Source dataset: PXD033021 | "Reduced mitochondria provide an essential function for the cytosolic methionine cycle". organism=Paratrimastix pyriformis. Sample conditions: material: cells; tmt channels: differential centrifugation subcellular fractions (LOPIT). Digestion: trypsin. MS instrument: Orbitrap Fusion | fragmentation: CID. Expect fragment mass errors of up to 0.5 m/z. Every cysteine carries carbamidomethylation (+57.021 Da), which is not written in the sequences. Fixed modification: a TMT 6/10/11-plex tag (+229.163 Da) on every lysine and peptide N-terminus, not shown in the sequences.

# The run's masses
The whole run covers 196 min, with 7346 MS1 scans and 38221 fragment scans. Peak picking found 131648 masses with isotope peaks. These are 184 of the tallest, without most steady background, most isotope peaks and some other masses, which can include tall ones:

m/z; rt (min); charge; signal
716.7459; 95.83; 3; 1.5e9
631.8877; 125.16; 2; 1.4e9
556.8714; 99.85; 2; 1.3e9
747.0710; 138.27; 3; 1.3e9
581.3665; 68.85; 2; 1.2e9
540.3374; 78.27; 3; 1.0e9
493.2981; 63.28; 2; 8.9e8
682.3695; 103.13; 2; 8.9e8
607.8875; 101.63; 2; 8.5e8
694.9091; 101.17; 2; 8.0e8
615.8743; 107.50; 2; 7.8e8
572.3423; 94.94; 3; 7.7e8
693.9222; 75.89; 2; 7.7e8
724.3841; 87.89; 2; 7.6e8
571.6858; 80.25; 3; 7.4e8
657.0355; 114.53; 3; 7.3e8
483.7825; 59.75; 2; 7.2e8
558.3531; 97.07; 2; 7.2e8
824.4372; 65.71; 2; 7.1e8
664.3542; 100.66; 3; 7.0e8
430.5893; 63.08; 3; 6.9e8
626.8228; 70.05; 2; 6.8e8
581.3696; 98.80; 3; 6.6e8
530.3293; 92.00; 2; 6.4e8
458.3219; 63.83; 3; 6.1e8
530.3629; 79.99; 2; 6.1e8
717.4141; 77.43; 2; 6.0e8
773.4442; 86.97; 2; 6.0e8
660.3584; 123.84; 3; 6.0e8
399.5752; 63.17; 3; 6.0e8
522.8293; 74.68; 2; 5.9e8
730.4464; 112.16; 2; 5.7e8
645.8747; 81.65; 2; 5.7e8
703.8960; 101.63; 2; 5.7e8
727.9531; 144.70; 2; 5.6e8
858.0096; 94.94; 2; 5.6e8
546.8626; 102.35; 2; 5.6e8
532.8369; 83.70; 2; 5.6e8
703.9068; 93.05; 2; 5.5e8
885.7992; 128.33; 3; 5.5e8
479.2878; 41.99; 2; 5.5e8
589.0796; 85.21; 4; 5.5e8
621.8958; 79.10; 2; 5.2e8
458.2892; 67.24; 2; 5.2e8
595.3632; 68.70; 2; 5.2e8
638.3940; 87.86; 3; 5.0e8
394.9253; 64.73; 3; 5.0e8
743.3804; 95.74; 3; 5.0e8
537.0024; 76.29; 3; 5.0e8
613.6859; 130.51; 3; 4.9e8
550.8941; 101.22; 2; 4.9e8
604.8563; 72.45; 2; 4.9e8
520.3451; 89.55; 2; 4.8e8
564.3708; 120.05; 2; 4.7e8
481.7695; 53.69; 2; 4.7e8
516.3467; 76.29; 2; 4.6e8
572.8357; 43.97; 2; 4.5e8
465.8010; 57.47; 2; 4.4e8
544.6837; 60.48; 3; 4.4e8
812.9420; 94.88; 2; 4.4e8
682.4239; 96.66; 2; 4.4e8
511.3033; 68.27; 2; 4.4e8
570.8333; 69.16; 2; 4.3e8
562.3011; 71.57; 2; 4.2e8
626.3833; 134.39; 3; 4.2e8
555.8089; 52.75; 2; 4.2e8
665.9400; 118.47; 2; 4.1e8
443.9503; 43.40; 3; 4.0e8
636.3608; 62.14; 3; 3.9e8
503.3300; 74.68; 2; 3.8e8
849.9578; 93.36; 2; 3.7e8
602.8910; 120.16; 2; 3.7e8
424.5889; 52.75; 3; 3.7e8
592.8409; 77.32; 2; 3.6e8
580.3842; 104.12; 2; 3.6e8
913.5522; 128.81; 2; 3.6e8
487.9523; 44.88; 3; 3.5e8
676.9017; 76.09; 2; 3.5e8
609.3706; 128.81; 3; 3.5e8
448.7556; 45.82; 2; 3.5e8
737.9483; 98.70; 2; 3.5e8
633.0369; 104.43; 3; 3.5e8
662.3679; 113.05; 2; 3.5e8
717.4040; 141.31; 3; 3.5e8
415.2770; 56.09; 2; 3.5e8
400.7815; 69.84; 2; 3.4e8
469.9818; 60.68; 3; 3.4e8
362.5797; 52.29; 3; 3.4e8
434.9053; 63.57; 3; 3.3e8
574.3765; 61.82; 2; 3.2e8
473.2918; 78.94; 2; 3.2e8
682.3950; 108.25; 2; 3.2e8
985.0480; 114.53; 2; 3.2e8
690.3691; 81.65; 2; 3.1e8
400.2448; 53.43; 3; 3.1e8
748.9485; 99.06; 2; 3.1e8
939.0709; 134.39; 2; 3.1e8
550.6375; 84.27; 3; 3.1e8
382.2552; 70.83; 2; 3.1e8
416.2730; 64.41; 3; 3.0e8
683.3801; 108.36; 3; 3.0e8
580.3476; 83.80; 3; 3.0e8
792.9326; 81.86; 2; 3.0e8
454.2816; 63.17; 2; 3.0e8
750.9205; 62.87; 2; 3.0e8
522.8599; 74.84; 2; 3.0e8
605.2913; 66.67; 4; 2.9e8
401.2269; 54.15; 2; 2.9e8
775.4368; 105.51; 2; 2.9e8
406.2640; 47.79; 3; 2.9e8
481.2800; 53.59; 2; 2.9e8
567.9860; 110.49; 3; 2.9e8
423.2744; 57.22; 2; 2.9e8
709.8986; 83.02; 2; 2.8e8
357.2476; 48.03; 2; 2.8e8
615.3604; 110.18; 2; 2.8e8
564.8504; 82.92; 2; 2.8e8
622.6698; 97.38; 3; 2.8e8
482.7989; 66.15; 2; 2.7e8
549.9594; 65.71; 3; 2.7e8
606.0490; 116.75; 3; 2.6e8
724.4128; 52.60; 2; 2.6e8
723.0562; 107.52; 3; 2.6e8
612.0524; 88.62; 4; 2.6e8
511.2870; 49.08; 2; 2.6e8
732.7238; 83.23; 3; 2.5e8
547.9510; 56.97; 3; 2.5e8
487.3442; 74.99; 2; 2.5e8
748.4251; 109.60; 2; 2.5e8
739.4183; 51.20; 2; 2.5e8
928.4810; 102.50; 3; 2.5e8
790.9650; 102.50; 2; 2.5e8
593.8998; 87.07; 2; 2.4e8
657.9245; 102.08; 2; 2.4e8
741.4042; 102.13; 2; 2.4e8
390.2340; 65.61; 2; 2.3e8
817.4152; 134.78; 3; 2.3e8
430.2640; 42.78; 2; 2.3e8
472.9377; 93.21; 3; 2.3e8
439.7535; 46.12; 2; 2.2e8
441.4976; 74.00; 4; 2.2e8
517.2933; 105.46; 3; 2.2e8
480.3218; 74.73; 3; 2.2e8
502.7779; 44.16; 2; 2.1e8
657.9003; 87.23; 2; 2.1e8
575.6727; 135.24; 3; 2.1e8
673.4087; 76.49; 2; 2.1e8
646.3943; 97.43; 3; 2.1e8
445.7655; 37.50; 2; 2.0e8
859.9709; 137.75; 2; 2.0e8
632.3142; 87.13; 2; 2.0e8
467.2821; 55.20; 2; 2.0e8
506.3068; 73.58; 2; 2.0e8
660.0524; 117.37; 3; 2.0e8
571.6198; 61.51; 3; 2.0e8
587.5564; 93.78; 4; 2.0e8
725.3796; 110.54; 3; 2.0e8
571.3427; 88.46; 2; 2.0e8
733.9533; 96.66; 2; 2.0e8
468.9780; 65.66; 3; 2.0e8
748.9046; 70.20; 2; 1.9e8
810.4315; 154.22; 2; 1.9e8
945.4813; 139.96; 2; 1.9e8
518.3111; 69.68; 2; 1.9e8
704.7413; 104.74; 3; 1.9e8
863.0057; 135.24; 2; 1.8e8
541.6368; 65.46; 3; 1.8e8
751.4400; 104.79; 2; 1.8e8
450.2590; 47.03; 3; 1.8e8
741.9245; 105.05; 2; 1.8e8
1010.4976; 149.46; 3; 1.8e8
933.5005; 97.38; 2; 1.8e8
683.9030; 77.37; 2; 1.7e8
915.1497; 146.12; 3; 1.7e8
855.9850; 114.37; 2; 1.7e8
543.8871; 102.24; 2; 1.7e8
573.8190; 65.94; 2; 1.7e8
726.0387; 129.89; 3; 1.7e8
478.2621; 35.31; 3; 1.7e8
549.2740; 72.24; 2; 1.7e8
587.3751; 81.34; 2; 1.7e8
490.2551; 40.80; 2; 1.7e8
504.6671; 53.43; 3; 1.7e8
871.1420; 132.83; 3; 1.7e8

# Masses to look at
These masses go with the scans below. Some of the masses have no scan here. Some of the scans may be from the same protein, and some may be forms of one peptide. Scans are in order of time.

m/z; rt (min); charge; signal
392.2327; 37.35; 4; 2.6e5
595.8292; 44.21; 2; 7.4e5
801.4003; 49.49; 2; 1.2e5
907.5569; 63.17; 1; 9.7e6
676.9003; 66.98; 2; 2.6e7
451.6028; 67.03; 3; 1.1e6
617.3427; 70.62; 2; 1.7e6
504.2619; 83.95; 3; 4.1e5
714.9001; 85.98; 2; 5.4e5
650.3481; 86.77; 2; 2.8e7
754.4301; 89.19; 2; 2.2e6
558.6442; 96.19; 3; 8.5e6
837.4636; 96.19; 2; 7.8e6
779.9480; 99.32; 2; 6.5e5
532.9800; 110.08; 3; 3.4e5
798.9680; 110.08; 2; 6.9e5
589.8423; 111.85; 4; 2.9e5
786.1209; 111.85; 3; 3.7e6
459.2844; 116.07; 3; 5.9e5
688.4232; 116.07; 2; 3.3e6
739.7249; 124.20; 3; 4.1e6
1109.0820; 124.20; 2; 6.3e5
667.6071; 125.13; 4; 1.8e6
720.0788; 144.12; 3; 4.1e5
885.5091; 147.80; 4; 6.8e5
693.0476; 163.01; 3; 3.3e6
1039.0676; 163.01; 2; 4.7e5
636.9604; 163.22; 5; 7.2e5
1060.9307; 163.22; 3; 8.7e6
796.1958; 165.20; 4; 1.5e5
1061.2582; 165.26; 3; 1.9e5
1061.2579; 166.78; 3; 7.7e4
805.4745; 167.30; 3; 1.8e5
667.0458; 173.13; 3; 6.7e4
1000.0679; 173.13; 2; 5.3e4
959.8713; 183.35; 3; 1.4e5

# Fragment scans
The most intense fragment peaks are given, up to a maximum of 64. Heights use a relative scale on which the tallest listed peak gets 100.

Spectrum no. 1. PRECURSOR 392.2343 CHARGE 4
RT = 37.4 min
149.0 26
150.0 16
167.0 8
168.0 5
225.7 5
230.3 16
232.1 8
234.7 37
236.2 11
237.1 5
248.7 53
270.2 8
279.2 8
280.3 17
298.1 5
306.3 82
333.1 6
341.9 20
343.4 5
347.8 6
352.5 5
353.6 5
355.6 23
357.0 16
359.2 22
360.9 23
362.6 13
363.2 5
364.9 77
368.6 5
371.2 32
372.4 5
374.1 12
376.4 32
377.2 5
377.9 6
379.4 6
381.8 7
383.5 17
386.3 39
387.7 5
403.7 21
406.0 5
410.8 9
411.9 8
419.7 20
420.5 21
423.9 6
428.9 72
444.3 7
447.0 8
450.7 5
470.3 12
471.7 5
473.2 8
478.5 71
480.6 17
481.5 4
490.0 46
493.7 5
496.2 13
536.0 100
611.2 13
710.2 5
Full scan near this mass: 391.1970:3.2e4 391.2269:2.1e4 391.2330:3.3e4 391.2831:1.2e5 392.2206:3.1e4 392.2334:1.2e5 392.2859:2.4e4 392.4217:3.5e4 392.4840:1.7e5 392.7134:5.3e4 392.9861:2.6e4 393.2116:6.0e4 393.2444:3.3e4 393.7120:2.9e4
Best hit: EHDVQPVRK
Chance of being right: 0.99
Close rivals: none in contention
Peak identities: b(2)²⁺ = 248.7 | b(3)²⁺ = 306.3 | b(4)²⁺ = 355.6 | b(1) = 359.2 | y(4)²⁺ = 364.9 | y(1) = 376.4 | y(1) iso1 = 377.2 | b(5)-H2O²⁺ = 410.8 | b(5)²⁺ = 419.7 | y(5)²⁺ = 428.9 | y(6)²⁺ = 478.5 | b(2) = 496.2 | y(7)²⁺ = 536.0 | b(3) = 611.2

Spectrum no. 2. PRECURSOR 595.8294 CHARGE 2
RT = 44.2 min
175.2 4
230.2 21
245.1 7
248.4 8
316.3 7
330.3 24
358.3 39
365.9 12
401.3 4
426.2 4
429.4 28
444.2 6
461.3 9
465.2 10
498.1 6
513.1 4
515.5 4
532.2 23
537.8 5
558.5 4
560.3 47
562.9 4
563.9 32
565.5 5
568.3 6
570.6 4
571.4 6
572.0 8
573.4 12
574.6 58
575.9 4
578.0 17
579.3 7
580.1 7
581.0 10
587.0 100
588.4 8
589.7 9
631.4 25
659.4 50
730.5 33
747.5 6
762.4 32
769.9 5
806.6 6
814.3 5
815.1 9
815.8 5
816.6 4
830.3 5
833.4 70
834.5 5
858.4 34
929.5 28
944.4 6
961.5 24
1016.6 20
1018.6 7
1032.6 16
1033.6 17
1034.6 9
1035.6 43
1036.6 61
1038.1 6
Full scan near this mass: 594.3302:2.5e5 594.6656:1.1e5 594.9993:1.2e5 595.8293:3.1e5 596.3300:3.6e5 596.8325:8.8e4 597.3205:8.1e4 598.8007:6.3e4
Best hit: QAMVAQASR
Chance of being right: 0.99
Close rivals: none in contention
Peak identities: y(1) = 175.2 | y(2)-NH3 = 245.1 | a(1) = 330.3 | b(1) = 358.3 | a(2) = 401.3 | b(2) = 429.4 | y(4)-NH3 = 444.2 | y(4) = 461.3 | y(5) = 532.2 | b(3) = 560.3 | prec-H2O²⁺ = 587.0 | y(6) = 631.4 | b(4) = 659.4 | b(5) = 730.5 | y(7) = 762.4 | y(8) = 833.4 | y(8) iso1 = 834.5 | b(6) = 858.4 | b(7) = 929.5 | b(8) = 1016.6

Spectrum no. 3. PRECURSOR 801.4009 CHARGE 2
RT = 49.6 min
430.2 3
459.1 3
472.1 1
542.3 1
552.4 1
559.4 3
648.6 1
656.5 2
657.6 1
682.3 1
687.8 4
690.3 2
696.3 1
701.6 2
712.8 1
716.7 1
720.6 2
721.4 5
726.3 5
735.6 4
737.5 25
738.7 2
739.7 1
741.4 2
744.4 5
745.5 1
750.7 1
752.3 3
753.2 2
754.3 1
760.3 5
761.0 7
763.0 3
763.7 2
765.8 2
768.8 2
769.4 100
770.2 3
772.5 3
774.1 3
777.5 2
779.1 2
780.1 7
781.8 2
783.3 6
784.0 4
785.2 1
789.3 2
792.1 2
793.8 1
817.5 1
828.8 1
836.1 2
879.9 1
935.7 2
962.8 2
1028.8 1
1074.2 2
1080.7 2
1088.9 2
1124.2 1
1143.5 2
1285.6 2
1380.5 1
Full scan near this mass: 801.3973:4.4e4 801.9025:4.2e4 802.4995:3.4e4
Best hit: NDM[Oxidation]DTM[Oxidation]ASVK
Chance of being right: 0.90
Close rivals: none in contention
Peak identities: b(2) = 459.1 | b(4) = 721.4

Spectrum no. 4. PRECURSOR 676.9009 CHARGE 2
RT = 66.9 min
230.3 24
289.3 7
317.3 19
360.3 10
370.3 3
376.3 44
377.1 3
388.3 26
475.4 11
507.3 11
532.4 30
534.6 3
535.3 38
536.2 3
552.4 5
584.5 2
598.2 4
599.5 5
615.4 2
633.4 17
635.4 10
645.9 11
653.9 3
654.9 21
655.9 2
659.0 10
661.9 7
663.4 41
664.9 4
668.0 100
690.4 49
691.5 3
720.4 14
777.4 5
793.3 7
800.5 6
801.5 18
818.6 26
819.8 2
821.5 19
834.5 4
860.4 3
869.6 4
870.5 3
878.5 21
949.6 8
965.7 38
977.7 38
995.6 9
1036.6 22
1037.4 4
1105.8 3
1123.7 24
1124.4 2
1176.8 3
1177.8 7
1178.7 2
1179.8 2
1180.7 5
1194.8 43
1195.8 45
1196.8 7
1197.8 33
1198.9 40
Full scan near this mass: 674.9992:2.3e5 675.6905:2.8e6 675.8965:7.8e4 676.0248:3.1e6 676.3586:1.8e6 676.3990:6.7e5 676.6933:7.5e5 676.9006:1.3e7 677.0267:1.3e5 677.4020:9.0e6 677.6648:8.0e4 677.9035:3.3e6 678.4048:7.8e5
Best hit: SAFQGTGVK
Chance of being right: 0.99
Close rivals: none in contention
Peak identities: a(1) = 289.3 | b(1) = 317.3 | a(2) = 360.3 | b(2)-H2O = 370.3 | y(1) = 376.3 | b(2) = 388.3 | y(2) = 475.4 | a(3) = 507.3 | y(3) = 532.4 | b(3) = 535.3 | b(3) iso1 = 536.2 | y(4)-H2O = 615.4 | y(4) = 633.4 | b(4) = 663.4 | prec-H2O²⁺ = 668.0 | y(5) = 690.4 | y(5) iso1 = 691.5 | b(5) = 720.4 | y(6)-H2O = 800.5 | y(6)-NH3 = 801.5 | y(6) = 818.6 | b(6) = 821.5 | b(7) = 878.5 | a(8) = 949.6 | y(7) = 965.7 | b(8) = 977.7 | y(8) = 1036.6 | y(8) iso1 = 1037.4

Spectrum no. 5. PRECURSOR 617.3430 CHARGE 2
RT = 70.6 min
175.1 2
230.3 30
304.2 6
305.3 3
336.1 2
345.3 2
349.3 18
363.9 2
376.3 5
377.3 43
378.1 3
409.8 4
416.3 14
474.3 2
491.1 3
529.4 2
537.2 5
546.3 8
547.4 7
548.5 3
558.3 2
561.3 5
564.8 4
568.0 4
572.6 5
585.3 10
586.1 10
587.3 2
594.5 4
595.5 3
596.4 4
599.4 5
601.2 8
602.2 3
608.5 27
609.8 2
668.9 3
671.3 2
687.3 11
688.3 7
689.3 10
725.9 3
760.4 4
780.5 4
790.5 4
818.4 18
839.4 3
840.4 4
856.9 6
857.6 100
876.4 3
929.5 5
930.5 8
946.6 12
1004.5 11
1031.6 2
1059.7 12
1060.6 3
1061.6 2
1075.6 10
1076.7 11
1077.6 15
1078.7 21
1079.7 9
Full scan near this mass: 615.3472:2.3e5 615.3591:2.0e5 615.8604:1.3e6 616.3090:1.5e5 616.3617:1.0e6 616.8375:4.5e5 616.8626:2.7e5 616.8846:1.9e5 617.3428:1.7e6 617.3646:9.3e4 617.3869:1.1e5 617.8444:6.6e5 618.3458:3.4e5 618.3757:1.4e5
Best hit: FPSQEQLR
Chance of being right: 0.99
Close rivals: none in contention
Peak identities: y(1) = 175.1 | a(1) = 349.3 | b(1) = 377.3 | b(1) iso1 = 378.1 | y(3) = 416.3 | b(2) = 474.3 | b(3) = 561.3 | prec-H2O²⁺ = 608.5 | b(4)-H2O = 671.3 | y(6) = 760.4 | b(5) = 818.4 | y(7)-H2O = 839.4 | y(7)-NH3 = 840.4 | y(7) = 857.6 | b(6)-NH3 = 929.5 | b(6) = 946.6 | a(7) = 1031.6 | b(7) = 1059.7 | b(7) iso1 = 1060.6

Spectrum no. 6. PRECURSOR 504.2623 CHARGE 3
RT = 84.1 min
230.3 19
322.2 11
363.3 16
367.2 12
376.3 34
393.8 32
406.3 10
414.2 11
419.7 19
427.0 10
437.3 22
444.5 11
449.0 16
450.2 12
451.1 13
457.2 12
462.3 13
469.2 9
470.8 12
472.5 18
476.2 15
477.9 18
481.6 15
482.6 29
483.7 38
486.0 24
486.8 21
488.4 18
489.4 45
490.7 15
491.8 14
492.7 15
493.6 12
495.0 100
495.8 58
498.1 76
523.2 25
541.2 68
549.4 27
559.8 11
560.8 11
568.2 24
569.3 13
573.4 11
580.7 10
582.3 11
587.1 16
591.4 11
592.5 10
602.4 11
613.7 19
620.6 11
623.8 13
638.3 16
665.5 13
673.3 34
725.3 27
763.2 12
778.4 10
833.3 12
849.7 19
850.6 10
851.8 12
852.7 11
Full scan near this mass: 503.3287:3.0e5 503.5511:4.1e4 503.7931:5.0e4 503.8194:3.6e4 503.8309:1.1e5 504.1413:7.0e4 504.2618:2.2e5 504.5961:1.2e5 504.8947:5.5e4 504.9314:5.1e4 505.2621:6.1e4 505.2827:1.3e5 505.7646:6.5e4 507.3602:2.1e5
Best hit: INSEISDFNSR
Chance of being right: 0.99
Close rivals: none in contention
Peak identities: y(6)²⁺ = 363.3 | y(3) = 376.3 | b(5)²⁺ = 393.8 | y(7)²⁺ = 419.7 | b(6)²⁺ = 437.3 | b(2) = 457.2 | b(7)²⁺ = 495.0 | y(4) = 523.2 | y(5) = 638.3 | b(4) = 673.3 | y(6) = 725.3

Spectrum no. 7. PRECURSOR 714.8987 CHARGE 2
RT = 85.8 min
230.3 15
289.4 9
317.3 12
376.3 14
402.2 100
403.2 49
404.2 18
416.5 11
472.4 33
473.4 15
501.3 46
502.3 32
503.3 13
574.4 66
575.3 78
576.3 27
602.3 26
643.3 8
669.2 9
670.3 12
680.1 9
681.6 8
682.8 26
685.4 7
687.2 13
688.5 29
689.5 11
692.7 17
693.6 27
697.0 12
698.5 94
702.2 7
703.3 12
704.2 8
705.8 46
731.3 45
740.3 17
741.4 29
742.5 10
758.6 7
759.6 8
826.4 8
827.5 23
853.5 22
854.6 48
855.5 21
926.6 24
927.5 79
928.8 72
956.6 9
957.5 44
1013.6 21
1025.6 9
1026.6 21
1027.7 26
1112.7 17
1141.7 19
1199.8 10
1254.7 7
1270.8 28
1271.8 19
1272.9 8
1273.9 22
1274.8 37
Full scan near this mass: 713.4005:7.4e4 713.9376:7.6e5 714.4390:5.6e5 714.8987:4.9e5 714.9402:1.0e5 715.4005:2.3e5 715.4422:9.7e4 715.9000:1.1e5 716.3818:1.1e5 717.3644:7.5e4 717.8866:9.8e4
Best hit: SVGEEPELALR
Chance of being right: 0.99
Close rivals: none in contention
Peak identities: a(1) = 289.4 | b(1) = 317.3 | b(2) = 416.5 | y(4) = 472.4 | a(4) = 574.4 | b(4) = 602.3 | y(6)-NH3 = 681.6 | y(6) = 698.5 | prec-H2O²⁺ = 705.8 | b(5) = 731.3 | y(7) = 827.5 | y(8) = 956.6 | b(7) = 957.5 | y(9) = 1013.6 | y(10) = 1112.7 | b(9) = 1141.7 | b(10) = 1254.7

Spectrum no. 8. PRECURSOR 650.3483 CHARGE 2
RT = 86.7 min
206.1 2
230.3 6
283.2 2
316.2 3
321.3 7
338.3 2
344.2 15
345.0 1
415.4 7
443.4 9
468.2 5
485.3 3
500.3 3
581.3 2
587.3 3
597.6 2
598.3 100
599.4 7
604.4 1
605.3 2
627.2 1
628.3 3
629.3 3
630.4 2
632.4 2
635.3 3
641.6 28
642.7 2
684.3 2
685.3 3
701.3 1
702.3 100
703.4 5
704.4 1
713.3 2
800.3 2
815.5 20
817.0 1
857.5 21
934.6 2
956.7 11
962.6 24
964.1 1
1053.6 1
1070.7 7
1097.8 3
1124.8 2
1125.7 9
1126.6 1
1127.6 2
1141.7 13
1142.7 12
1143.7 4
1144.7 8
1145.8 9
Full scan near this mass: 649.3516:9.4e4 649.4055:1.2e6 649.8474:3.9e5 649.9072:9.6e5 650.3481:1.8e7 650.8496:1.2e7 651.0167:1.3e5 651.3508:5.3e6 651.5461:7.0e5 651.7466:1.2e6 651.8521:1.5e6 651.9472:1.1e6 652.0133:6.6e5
Best hit: NVGSDIFYR
Chance of being right: 0.99
Close rivals: none in contention
Peak identities: a(1) = 316.2 | y(2)-NH3 = 321.3 | b(1) = 344.2 | a(2) = 415.4 | b(2) = 443.4 | y(3)-NH3 = 468.2 | y(3) = 485.3 | b(3) = 500.3 | b(4) = 587.3 | y(4) = 598.3 | y(4) iso1 = 599.4 | prec-H2O²⁺ = 641.6 | b(5)-NH3 = 685.3 | b(5) = 702.3 | b(5) iso1 = 703.4 | y(5) = 713.3 | b(6) = 815.5 | y(7) = 857.5 | y(8) = 956.7 | b(7) = 962.6 | b(8) = 1125.7 | b(8) iso1 = 1126.6

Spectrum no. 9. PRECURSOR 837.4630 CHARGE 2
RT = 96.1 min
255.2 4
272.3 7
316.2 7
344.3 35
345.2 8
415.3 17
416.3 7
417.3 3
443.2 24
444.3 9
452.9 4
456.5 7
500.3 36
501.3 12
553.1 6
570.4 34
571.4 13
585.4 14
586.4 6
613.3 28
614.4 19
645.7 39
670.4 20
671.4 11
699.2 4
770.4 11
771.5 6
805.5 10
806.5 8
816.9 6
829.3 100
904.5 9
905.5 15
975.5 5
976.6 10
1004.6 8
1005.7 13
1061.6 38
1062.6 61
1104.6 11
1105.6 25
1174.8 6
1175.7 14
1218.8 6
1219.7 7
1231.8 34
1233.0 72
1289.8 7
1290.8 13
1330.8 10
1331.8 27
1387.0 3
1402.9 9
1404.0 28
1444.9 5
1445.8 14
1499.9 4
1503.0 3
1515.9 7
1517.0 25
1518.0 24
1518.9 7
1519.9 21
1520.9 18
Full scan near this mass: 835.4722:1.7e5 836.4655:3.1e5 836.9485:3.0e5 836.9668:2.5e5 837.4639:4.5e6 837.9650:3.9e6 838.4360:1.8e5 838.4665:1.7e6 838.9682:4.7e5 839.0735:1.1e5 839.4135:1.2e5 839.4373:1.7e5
Best hit: NVGIGYAAENALPR
Chance of being right: 0.99
Close rivals: none in contention
Peak identities: y(2)-NH3 = 255.2 | y(2) = 272.3 | a(1) = 316.2 | b(1) = 344.3 | a(2) = 415.3 | b(2) = 443.2 | b(2) iso1 = 444.3 | y(4) = 456.5 | b(3) = 500.3 | b(3) iso1 = 501.3 | y(5) = 570.4 | y(5) iso1 = 571.4 | a(4) = 585.4 | b(4) = 613.3 | b(5) = 670.4 | b(5) iso1 = 671.4 | y(6) = 699.2 | y(7) = 770.4 | y(7) iso1 = 771.5 | a(6) = 805.5 | prec-NH3²⁺ = 829.3 | b(7) = 904.5 | b(8) = 975.5 | y(9) = 1004.6 | y(10) = 1061.6 | b(9) = 1104.6 | y(11) = 1174.8 | b(10) = 1218.8 | y(12) = 1231.8 | b(11) = 1289.8 | y(13) = 1330.8 | b(12) = 1402.9 | b(13) = 1499.9

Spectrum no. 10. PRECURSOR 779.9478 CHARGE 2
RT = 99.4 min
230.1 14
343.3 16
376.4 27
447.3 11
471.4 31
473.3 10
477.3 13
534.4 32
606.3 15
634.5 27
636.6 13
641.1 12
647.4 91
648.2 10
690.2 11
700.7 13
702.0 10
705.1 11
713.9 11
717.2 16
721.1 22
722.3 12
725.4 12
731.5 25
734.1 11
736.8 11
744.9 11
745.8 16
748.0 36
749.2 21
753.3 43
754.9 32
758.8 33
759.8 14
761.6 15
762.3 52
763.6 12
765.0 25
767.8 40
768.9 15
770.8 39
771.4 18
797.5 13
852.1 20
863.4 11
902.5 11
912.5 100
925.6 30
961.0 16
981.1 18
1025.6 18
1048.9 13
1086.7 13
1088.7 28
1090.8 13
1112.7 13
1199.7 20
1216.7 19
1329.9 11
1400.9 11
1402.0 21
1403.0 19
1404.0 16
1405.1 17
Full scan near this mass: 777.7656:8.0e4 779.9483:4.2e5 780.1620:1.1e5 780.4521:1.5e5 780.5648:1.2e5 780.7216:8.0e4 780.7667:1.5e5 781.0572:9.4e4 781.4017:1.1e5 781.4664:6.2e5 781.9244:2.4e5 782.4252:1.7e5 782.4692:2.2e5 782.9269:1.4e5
Best hit: LQYYDISAK
Chance of being right: 0.99
Close rivals: none in contention
Peak identities: b(1) = 343.3 | y(1) = 376.4 | y(2) = 447.3 | b(2) = 471.4 | y(3) = 534.4 | b(3) = 634.5 | y(4) = 647.4 | y(4) iso1 = 648.2 | y(5) = 762.3 | prec-H2O²⁺ = 770.8 | b(4) = 797.5 | b(5) = 912.5 | y(6) = 925.6 | b(6) = 1025.6 | y(7) = 1088.7 | b(7) = 1112.7 | y(8)-NH3 = 1199.7 | y(8) = 1216.7

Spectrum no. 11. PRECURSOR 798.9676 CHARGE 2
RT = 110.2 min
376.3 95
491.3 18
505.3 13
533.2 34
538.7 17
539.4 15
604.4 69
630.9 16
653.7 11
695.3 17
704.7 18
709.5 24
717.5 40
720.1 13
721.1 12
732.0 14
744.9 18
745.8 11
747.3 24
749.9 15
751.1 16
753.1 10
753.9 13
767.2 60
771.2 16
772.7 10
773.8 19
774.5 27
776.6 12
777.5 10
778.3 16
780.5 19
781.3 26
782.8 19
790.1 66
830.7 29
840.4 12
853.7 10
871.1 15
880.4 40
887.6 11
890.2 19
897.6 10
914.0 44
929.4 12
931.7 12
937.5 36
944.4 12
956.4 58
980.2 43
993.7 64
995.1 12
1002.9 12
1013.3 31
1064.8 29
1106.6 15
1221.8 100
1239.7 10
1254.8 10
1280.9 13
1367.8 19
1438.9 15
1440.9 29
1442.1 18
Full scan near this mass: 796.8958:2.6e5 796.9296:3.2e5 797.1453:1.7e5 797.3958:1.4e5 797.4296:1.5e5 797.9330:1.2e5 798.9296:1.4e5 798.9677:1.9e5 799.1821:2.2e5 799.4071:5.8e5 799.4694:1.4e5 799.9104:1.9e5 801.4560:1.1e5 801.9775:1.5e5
Best hit: SSEAYLLLDK
Chance of being right: 0.99
Close rivals: none in contention
Peak identities: y(1) or a(2) = 376.3 | y(2) = 491.3 | a(3) = 505.3 | b(3) or y(7)²⁺ = 533.2 | b(4) or y(3) = 604.4 | y(4) = 717.5 | b(5) = 767.2 | prec-H2O²⁺ = 790.1 | y(5) = 830.7 | b(6) = 880.4 | y(6) = 993.7 | y(7) = 1064.8 | b(8) = 1106.6 | b(9) = 1221.8 | y(9) = 1280.9

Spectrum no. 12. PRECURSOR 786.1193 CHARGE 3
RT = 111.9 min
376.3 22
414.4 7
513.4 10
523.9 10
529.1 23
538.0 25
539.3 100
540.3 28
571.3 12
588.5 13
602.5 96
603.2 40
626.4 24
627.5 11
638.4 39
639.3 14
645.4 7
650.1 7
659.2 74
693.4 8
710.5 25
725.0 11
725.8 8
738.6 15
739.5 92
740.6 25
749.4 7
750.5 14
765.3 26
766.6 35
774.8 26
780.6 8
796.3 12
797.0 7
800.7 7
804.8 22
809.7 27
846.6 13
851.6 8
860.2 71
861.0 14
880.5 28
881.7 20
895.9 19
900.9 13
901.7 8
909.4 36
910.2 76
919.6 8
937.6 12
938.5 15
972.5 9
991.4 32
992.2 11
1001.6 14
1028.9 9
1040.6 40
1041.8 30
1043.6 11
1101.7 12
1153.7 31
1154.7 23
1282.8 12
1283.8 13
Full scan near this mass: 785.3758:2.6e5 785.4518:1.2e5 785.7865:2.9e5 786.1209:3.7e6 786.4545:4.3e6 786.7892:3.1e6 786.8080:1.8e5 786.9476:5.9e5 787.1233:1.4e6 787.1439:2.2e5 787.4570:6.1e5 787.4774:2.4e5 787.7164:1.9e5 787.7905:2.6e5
Best hit: AIVLLPTHELCNQVYK
Chance of being right: 0.99
Close rivals: none in contention
Peak identities: y(1) = 376.3 | b(2) = 414.4 | b(3) = 513.4 | b(8)-H2O²⁺ = 529.1 | b(8)²⁺ = 538.0 | y(2) = 539.3 | y(2) iso1 = 540.3 | b(9)²⁺ = 602.5 | b(4) = 626.4 | b(4) iso1 = 627.5 | y(3) = 638.4 | y(3) iso1 = 639.3 | b(10)-H2O²⁺ = 650.1 | b(10)²⁺ = 659.2 | y(9)²⁺ = 710.5 | b(5) = 739.5 | b(5) iso1 = 740.6 | y(4)-NH3 = 749.4 | y(4) = 766.6 | b(12)²⁺ = 796.3 | y(11)-H2O²⁺ = 800.7 | y(11)²⁺ = 809.7 | b(13)²⁺ = 860.2 | y(5) = 880.5 | b(14)²⁺ = 909.4 | b(7)-H2O = 919.6 | b(7) = 937.6 | y(14)²⁺ = 972.5 | b(15)²⁺ = 991.4 | y(15)²⁺ = 1028.9 | y(6) = 1040.6 | y(6) iso1 = 1041.8 | y(7) = 1153.7 | y(7) iso1 = 1154.7 | y(8) = 1282.8

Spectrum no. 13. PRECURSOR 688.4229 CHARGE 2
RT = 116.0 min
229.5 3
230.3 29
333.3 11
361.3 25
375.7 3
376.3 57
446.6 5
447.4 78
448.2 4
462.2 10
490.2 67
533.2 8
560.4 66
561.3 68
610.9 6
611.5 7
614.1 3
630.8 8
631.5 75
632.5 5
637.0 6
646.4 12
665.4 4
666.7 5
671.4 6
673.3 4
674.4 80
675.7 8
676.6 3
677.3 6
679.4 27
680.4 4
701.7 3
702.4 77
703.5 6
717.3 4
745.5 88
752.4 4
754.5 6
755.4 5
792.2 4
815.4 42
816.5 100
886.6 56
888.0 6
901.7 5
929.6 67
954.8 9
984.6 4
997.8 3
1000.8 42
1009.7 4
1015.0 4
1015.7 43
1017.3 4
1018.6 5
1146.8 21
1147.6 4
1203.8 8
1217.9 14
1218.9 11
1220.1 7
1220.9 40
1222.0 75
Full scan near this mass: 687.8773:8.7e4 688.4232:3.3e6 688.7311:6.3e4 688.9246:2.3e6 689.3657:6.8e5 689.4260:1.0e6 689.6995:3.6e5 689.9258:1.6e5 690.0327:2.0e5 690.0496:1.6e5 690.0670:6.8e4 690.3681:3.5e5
Best hit: MEALAALAK
Chance of being right: 0.99
Close rivals: none in contention
Peak identities: a(1) = 333.3 | b(1) = 361.3 | y(1) = 376.3 | y(2) = 447.4 | y(2) iso1 = 448.2 | a(2) = 462.2 | b(2) = 490.2 | y(3) = 560.4 | b(3) = 561.3 | y(4) = 631.5 | y(4) iso1 = 632.5 | a(4) = 646.4 | b(4) = 674.4 | prec-H2O²⁺ = 679.4 | y(5) = 702.4 | y(5) iso1 = 703.5 | b(5) = 745.5 | y(6) = 815.4 | b(6) = 816.5 | y(7) = 886.6 | b(7) = 929.6 | y(8)-H2O = 997.8 | y(8) = 1015.7

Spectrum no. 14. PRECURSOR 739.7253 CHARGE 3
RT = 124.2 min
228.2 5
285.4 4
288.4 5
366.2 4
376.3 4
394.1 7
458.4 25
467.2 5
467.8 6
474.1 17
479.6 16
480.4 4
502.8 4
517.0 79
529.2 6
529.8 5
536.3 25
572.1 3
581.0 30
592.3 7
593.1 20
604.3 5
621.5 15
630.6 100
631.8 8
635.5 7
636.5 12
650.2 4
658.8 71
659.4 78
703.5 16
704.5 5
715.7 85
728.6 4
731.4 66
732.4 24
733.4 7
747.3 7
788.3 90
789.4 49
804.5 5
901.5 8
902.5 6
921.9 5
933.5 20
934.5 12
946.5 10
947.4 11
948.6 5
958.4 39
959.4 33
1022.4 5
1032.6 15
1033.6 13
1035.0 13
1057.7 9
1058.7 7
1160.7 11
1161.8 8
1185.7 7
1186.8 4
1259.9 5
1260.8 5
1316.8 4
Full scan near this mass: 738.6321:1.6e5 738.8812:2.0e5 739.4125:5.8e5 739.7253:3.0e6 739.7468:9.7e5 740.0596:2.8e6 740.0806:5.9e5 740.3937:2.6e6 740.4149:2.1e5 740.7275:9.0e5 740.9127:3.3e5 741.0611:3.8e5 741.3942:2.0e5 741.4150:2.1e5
Best hit: MGSVVTEVQVGLGPCGELR
Chance of being right: 0.99
Close rivals: none in contention
Peak identities: y(2) = 288.4 | y(6)²⁺ = 366.2 | y(4) = 474.1 | y(9)²⁺ = 479.6 | b(8)²⁺ = 517.0 | y(10)²⁺ = 529.2 | b(9)²⁺ = 581.0 | y(11)²⁺ = 593.1 | b(4) = 604.3 | b(10)-H2O²⁺ = 621.5 | b(10)²⁺ = 630.6 | b(11)²⁺ = 658.8 | b(5) = 703.5 | b(5) iso1 = 704.5 | b(12)²⁺ = 715.7 | y(6) = 731.4 | y(6) iso1 = 732.4 | y(7) = 788.3 | y(7) iso1 = 789.4 | b(6) = 804.5 | y(8) = 901.5 | b(7) = 933.5 | b(7) iso1 = 934.5 | y(9) = 958.4 | b(8) = 1032.6 | y(10) = 1057.7 | y(10) iso1 = 1058.7 | b(9) = 1160.7 | b(9) iso1 = 1161.8 | y(11) = 1185.7 | y(11) iso1 = 1186.8 | b(10) = 1259.9 | b(10) iso1 = 1260.8 | b(11) = 1316.8

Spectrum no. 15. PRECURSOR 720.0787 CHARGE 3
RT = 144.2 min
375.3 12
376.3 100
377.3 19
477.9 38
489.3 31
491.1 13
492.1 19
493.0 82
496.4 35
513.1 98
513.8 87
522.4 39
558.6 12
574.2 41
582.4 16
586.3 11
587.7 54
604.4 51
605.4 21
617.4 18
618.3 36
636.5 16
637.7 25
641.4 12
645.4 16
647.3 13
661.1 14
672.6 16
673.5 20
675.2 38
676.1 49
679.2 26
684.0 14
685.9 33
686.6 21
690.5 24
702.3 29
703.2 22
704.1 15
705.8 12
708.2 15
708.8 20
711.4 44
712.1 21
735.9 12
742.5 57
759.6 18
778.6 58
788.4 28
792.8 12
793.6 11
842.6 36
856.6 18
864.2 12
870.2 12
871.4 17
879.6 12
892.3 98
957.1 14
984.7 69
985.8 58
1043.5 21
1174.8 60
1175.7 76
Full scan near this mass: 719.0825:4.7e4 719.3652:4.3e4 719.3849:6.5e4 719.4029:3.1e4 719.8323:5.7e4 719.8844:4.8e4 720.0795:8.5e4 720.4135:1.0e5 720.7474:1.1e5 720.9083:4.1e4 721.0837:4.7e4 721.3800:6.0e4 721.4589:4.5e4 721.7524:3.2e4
Best hit: QLDDAVTAMPVIADLK
Chance of being right: 0.99
Close rivals: none in contention
Peak identities: y(1) = 376.3 | y(1) iso1 = 377.3 | y(2) = 489.3 | y(7)²⁺ = 493.0 | b(8)²⁺ = 522.4 | y(8)²⁺ = 558.6 | b(3) = 586.3 | b(9)²⁺ = 587.7 | y(3) = 604.4 | y(3) iso1 = 605.4 | b(10)²⁺ = 636.5 | b(11)²⁺ = 685.9 | b(12)²⁺ = 742.5 | y(5) = 788.4 | b(6) = 871.4 | b(15)²⁺ = 892.3 | y(7) = 984.7 | b(8) = 1043.5 | b(9) = 1174.8

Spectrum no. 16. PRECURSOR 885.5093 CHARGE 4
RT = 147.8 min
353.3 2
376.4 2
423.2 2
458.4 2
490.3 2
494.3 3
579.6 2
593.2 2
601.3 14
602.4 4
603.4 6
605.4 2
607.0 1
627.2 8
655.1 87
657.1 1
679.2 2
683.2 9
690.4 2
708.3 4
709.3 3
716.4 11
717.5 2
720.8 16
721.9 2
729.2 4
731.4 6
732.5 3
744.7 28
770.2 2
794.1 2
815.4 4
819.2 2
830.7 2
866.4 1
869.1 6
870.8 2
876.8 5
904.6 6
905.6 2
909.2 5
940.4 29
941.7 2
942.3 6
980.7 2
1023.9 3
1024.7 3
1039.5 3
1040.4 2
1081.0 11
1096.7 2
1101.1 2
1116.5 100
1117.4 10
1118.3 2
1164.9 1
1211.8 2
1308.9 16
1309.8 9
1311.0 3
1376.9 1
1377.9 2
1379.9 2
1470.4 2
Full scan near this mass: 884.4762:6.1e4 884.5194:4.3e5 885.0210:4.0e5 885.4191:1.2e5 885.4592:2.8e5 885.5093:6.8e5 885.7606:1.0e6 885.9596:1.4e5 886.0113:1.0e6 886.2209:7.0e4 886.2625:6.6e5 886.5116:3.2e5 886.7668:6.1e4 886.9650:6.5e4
Best hit: KLIGDN[Deamidated]NLYFVAAPALAPPEVAVDPQK
Chance of being right: 0.50
Close rivals: KLIGDNN[Deamidated]LYFVAAPALAPPEVAVDPQK 0.40
Same sequence; the site is what is uncertain.
Peak identities, assuming the first: y(3) = 601.3 | y(3) iso1 = 602.4 | y(10)²⁺ = 655.1 | y(11)²⁺ = 690.4 | y(4) = 716.4 | y(4) iso1 = 717.5 | y(5) = 815.4 | b(11)²⁺ = 869.1 | b(12)²⁺ = 904.6 | b(13)²⁺ = 940.4 | b(15)²⁺ = 1023.9 | b(16)²⁺ = 1081.0 | y(8)-H2O = 1096.7 | b(17)²⁺ = 1116.5 | y(10) = 1308.9 | y(10) iso1 = 1309.8

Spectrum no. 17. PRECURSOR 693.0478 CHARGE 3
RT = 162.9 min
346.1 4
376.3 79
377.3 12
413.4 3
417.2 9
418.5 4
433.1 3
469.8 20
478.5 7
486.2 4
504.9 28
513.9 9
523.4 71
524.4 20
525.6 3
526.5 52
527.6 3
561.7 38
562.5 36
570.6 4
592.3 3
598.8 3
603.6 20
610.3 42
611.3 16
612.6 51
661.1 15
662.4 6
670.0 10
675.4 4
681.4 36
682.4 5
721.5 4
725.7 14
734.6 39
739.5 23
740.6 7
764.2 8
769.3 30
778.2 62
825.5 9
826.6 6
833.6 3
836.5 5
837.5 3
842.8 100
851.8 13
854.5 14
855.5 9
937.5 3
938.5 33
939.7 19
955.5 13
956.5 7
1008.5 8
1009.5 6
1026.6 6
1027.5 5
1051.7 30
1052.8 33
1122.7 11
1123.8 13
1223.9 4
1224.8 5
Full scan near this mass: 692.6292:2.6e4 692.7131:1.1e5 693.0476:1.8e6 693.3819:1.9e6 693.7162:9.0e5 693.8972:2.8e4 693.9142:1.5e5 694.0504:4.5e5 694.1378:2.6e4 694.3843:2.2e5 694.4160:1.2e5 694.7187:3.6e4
Best hit: GLFDYLIATDESFK
Chance of being right: 0.99
Close rivals: none in contention
Peak identities: y(1) = 376.3 | y(1) iso1 = 377.3 | y(7)-H2O²⁺ = 504.9 | y(7)²⁺ = 513.9 | y(2) = 523.4 | y(2) iso1 = 524.4 | b(7)²⁺ = 526.5 | b(8)²⁺ = 561.7 | y(8)²⁺ = 570.6 | y(3)-H2O = 592.3 | b(9)-H2O²⁺ = 603.6 | y(3) = 610.3 | y(3) iso1 = 611.3 | b(9)²⁺ = 612.6 | b(10)-H2O²⁺ = 661.1 | b(4) = 662.4 | b(10)²⁺ = 670.0 | y(4)-H2O = 721.5 | b(11)-H2O²⁺ = 725.7 | b(11)²⁺ = 734.6 | y(4) = 739.5 | y(4) iso1 = 740.6 | b(12)²⁺ = 778.2 | b(5) = 825.5 | b(5) iso1 = 826.6 | y(5)-H2O = 836.5 | b(13)²⁺ = 851.8 | y(5) = 854.5 | y(5) iso1 = 855.5 | y(6)-H2O = 937.5 | b(6) = 938.5 | b(6) iso1 = 939.7 | y(6) = 955.5 | y(6) iso1 = 956.5 | y(7)-H2O = 1008.5 | y(7) = 1026.6 | b(7) = 1051.7 | b(8) = 1122.7

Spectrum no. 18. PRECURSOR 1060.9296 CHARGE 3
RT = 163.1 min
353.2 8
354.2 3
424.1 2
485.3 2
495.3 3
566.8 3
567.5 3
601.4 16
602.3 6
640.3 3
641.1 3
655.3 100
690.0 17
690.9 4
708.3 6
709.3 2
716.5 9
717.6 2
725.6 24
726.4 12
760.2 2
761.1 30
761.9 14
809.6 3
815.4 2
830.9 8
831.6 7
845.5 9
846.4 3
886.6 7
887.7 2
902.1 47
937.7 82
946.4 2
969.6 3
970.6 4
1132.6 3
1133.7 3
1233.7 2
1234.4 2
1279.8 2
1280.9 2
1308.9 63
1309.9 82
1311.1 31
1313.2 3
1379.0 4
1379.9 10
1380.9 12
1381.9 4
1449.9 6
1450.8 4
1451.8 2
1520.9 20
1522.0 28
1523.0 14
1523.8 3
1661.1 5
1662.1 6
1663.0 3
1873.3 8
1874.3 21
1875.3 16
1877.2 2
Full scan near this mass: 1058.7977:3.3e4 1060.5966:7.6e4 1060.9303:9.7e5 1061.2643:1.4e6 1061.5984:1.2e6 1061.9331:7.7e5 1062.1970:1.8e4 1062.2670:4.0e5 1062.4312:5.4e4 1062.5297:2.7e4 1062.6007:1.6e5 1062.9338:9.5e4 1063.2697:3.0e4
Best hit: LIGDNNLYFVAAPALAPPEVAVDPQK
Chance of being right: 0.90
Close rivals: none in contention
Peak identities: y(3) = 601.4 | y(3) iso1 = 602.3 | y(10)²⁺ = 655.3 | b(10)²⁺ = 690.0 | y(4) = 716.5 | y(4) iso1 = 717.6 | b(5)-NH3 or b(11)²⁺ = 725.6 | b(12)²⁺ = 761.1 | b(13)²⁺ = 809.6 | y(6) = 886.6 | y(6) iso1 = 887.7 | b(7) = 969.6 | b(8) = 1132.6 | b(9) = 1279.8 | b(9) iso1 = 1280.9 | y(10) = 1308.9 | b(10) = 1379.0 | y(11) = 1379.9 | b(11) = 1449.9 | b(11) iso1 = 1450.8 | b(12) = 1520.9 | y(14) = 1661.1 | y(14) iso1 = 1662.1 | b(16) = 1873.3

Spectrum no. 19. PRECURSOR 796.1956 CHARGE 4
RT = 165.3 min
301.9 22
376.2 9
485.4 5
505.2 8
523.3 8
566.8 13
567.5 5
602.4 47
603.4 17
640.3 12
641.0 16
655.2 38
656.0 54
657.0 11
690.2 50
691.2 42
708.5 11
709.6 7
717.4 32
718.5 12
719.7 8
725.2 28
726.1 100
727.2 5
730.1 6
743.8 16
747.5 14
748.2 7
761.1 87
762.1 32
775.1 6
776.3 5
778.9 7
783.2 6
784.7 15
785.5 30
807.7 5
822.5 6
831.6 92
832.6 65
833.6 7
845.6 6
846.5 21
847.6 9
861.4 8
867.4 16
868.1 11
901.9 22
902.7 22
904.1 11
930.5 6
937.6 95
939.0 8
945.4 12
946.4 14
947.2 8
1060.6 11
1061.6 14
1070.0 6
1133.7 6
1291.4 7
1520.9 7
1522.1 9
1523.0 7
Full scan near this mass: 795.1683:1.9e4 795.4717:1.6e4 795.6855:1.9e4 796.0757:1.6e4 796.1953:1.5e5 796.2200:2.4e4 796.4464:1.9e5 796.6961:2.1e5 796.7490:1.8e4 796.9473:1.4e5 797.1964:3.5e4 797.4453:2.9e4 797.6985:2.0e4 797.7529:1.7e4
Compared with scan 18, this peptide measures about 0.99 Da heavier. The peaks in common include scan 18's b(12), b(12)²⁺ and y(10)²⁺.
Best hit: LIGDNNLYFVAAPALAPPEVAVDPQ[Deamidated]K
Chance of being right: 0.90
Close rivals: none in contention
Peak identities: y(3)²⁺ = 301.9 | y(1) = 376.2 | y(2) = 505.2 | b(8)²⁺ = 566.8 | y(3) = 602.4 | y(3) iso1 = 603.4 | y(10)²⁺ = 655.2 | y(4) = 717.4 | y(4) iso1 = 718.5 | y(12)²⁺ = 747.5 | b(12)²⁺ = 761.1 | y(13)²⁺ = 783.2 | y(14)-H2O²⁺ = 822.5 | y(14)²⁺ = 831.6 | y(15)²⁺ = 867.4 | b(15)²⁺ = 901.9 | b(12) = 1520.9

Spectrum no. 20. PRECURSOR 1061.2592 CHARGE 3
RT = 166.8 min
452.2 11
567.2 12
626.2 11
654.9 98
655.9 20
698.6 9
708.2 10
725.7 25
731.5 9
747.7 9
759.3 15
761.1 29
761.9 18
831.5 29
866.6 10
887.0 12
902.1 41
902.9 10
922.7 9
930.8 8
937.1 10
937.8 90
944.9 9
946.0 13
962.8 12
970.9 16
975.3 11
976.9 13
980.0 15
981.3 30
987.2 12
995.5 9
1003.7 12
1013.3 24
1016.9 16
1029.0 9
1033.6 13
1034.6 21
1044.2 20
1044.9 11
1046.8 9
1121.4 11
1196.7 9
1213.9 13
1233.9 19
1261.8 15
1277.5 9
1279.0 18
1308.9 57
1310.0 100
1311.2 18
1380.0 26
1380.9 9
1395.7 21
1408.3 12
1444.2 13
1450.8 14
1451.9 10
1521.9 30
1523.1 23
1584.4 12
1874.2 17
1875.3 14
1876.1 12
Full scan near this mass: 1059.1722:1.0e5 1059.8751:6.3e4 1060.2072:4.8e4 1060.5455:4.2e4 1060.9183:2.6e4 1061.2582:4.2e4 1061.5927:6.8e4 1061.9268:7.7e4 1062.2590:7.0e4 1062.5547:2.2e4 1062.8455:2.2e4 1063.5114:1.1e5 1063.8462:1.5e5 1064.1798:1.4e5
Best hit: LIGDNN[Deamidated]LYFVAAPALAPPEVAVDPQK
Chance of being right: 0.40
Close rivals: LIGDN[Deamidated]NLYFVAAPALAPPEVAVDPQK 0.30
Same sequence; the site is what is uncertain.
Peak identities, assuming the first: y(10)²⁺ = 654.9 | y(4)-H2O = 698.6 | y(15)²⁺ = 866.6 | y(16)²⁺ or b(15)²⁺ = 902.1 | b(16)²⁺ = 937.8 | b(18)²⁺ = 1034.6 | b(22)²⁺ = 1233.9 | y(10) = 1308.9 | y(11) = 1380.0 | y(11) iso1 = 1380.9 | b(12) = 1521.9 | b(12) iso1 = 1523.1 | b(16) = 1874.2 | b(16) iso1 = 1875.3

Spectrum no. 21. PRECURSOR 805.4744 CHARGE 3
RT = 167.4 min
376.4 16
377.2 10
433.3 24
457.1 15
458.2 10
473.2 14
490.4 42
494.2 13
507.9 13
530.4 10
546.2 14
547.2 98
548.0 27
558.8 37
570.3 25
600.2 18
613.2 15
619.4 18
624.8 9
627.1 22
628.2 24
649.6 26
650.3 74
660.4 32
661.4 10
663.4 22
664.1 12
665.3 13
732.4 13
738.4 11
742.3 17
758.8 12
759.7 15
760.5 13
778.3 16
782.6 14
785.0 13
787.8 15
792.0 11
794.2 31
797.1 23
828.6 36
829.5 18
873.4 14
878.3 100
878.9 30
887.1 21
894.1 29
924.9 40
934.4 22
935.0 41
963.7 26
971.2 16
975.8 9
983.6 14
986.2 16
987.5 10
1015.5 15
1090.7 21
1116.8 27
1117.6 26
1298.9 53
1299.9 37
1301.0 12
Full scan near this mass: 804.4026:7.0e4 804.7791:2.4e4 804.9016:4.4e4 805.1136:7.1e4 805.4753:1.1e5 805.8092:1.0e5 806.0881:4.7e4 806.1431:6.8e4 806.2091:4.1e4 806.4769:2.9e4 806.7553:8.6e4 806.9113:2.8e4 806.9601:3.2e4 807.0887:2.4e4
Best hit: LLNDESIANVPFLVLGNK
Chance of being right: 0.90
Close rivals: none in contention
Peak identities: y(1) = 376.4 | y(2) = 490.4 | y(3)-NH3 = 530.4 | y(3) = 547.2 | y(8)²⁺ = 558.8 | b(3) = 570.3 | b(10)²⁺ = 650.3 | y(4) = 660.4 | y(4) iso1 = 661.4 | y(5) = 759.7 | b(13)²⁺ = 828.6 | b(14)²⁺ = 878.3 | b(15)²⁺ = 935.0 | y(8) = 1116.8 | b(10) = 1298.9 | b(10) iso1 = 1299.9

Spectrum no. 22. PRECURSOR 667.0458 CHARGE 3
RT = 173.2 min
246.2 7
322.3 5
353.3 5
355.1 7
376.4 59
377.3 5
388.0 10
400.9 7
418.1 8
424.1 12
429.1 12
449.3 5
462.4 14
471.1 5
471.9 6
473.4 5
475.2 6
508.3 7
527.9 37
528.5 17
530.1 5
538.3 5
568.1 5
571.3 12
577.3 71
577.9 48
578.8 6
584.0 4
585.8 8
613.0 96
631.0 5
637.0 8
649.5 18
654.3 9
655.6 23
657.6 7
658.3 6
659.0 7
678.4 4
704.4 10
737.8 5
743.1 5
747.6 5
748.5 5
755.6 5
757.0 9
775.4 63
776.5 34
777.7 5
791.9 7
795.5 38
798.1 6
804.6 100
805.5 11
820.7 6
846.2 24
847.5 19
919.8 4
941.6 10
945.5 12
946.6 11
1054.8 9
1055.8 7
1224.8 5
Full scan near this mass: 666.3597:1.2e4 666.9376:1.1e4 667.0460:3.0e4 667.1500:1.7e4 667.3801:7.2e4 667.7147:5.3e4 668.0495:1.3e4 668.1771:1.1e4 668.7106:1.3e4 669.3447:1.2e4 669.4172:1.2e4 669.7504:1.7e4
Best hit: EIVPSWLVAPFLGDAR
Chance of being right: 0.99
Close rivals: none in contention
Peak identities: y(2) = 246.2 | y(4) = 418.1 | y(8)²⁺ = 424.1 | y(9)²⁺ = 473.4 | b(7)²⁺ = 527.9 | b(3) = 571.3 | b(8)²⁺ = 577.3 | b(9)²⁺ = 613.0 | y(6) = 678.4 | y(7) = 775.4 | y(7) iso1 = 776.5 | y(8) = 846.2 | b(6) = 941.6 | y(9) = 945.5 | b(7) = 1054.8 | b(7) iso1 = 1055.8 | b(9) = 1224.8

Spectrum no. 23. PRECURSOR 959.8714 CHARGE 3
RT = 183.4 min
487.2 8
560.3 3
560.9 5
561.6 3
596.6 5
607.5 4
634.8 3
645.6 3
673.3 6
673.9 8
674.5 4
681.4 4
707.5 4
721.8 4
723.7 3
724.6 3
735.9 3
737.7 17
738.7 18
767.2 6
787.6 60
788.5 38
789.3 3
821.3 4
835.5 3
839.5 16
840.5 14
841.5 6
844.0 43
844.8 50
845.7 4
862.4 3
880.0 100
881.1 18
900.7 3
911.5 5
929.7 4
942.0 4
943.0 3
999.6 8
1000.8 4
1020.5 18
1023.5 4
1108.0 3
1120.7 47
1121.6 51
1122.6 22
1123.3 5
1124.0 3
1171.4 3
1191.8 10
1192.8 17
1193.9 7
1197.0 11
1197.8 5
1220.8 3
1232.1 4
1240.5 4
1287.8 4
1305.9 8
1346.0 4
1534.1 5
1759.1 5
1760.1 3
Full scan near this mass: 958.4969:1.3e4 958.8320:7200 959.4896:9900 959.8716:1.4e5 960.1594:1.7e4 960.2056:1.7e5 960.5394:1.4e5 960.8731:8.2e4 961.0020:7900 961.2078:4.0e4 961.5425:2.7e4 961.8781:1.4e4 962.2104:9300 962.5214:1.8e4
Best hit: LSDLELVTMGDAVLAPLAPAALSPQR
Chance of being right: 0.90
Close rivals: none in contention
Peak identities: y(4) = 487.2 | y(11)²⁺ = 560.9 | y(12)²⁺ = 596.6 | b(13)²⁺ or b(5) = 787.6 | y(8) = 839.5 | b(14)²⁺ = 844.0 | b(6) = 900.7 | b(7) = 999.6 | b(7) iso1 = 1000.8 | b(18)²⁺ = 1020.5 | y(11) = 1120.7 | y(12) = 1191.8 | y(13)-NH3 = 1287.8

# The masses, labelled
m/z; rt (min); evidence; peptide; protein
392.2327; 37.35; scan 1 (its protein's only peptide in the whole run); EHDVQPVRK; B-box zinc finger family protein (A0ABQ8UBB8) (rests on one peptide)
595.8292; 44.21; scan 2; QAMVAQASR; RNA helicase (A0ABQ8UVD2)
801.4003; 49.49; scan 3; NDM[Oxidation]DTM[Oxidation]ASVK; Uncharacterized protein (A0ABQ8UYV0)
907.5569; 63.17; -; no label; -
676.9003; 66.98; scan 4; SAFQGTGVK; Beta-amylase (A0ABQ8UFY0)
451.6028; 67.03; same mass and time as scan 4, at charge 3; SAFQGTGVK; Beta-amylase (A0ABQ8UFY0)
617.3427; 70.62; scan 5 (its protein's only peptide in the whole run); FPSQEQLR; tRNA pseudouridylate synthase (A0ABQ8ULG0) (rests on one peptide)
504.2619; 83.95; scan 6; INSEISDFNSR; Uncharacterized protein (A0ABQ8UYV0)
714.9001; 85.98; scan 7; SVGEEPELALR; N-alpha-acetyltransferase 25 (A0ABQ8UIZ6)
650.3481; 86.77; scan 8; NVGSDIFYR; Beta-amylase (A0ABQ8UFY0)
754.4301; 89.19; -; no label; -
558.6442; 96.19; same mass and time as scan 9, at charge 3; NVGIGYAAENALPR; Beta-amylase (A0ABQ8UFY0)
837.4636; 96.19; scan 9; NVGIGYAAENALPR; Beta-amylase (A0ABQ8UFY0)
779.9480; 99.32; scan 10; LQYYDISAK; GTP-binding nuclear protein (A0ABQ8UYU6)
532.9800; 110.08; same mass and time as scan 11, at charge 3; SSEAYLLLDK; Protein kinase domain-containing protein (A0ABQ8UKT2)
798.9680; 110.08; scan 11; SSEAYLLLDK; Protein kinase domain-containing protein (A0ABQ8UKT2)
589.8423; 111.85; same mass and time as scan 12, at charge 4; AIVLLPTHELCNQVYK; RNA helicase (A0ABQ8UVD2)
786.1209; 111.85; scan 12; AIVLLPTHELCNQVYK; RNA helicase (A0ABQ8UVD2)
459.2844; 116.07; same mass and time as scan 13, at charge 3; MEALAALAK; N-alpha-acetyltransferase 25 (A0ABQ8UIZ6)
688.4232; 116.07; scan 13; MEALAALAK; N-alpha-acetyltransferase 25 (A0ABQ8UIZ6)
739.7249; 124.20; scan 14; MGSVVTEVQVGLGPCGELR; Beta-amylase (A0ABQ8UFY0)
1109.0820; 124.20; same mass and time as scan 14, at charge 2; MGSVVTEVQVGLGPCGELR; Beta-amylase (A0ABQ8UFY0)
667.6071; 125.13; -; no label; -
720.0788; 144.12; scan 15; QLDDAVTAMPVIADLK; Uncharacterized protein (A0ABQ8UYV0)
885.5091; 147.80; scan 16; KLIGDN[Deamidated]NLYFVAAPALAPPEVAVDPQK (site uncertain); GTP-binding nuclear protein (A0ABQ8UYU6)
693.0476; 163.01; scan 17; GLFDYLIATDESFK; RNA helicase (A0ABQ8UVD2)
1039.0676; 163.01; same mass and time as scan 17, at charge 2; GLFDYLIATDESFK; RNA helicase (A0ABQ8UVD2)
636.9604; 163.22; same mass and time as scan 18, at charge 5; LIGDNNLYFVAAPALAPPEVAVDPQK; GTP-binding nuclear protein (A0ABQ8UYU6)
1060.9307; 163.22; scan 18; LIGDNNLYFVAAPALAPPEVAVDPQK; GTP-binding nuclear protein (A0ABQ8UYU6)
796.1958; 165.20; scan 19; LIGDNNLYFVAAPALAPPEVAVDPQ[Deamidated]K; GTP-binding nuclear protein (A0ABQ8UYU6)
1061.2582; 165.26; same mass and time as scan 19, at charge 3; LIGDNNLYFVAAPALAPPEVAVDPQ[Deamidated]K; GTP-binding nuclear protein (A0ABQ8UYU6)
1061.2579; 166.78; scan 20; LIGDNN[Deamidated]LYFVAAPALAPPEVAVDPQK (only a guess); GTP-binding nuclear protein (A0ABQ8UYU6), if the peptide is right
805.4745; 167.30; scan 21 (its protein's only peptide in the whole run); LLNDESIANVPFLVLGNK; GTP-binding protein SAR1B (A0ABQ8ULI3) (rests on one peptide)
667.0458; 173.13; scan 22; EIVPSWLVAPFLGDAR; Protein kinase domain-containing protein (A0ABQ8UKT2)
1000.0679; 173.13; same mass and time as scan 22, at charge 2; EIVPSWLVAPFLGDAR; Protein kinase domain-containing protein (A0ABQ8UKT2)
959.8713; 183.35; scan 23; LSDLELVTMGDAVLAPLAPAALSPQR; Uncharacterized protein (A0ABQ8UYV0)

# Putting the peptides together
- Scans 2, 12 and 17: 3 peptides of RNA helicase (PAPYR_24, A0ABQ8UVD2). These scans cover residues 77-92, 391-399 and 470-483 of its 863 residues.
- Scans 3, 6, 15 and 23: 4 peptides of Uncharacterized protein (PAPYR_757, A0ABQ8UYV0). These scans cover residues 147-162, 303-313, 326-335 and 1064-1089 of its 1411 residues.
- Scans 4, 8, 9 and 14: 4 peptides of Beta-amylase (PAPYR_7290, A0ABQ8UFY0). These scans cover residues 118-126, 171-189, 285-293 and 374-387 of its 438 residues.
- Scans 7 and 13: 2 peptides of N-alpha-acetyltransferase 25 (PAPYR_5013, A0ABQ8UIZ6). These scans cover residues 51-61 and 1146-1154 of its 1157 residues.
- Scans 10, 16, 18 and 19: 3 peptides of GTP-binding nuclear protein (PAPYR_169, A0ABQ8UYU6). These scans cover residues 168-176 and 191-217 of its 241 residues. Scan 20 may belong here too.
- Scans 11 and 22: 2 peptides of Protein kinase domain-containing protein (PAPYR_5088, A0ABQ8UKT2). These scans cover residues 267-282 and 489-498 of its 508 residues.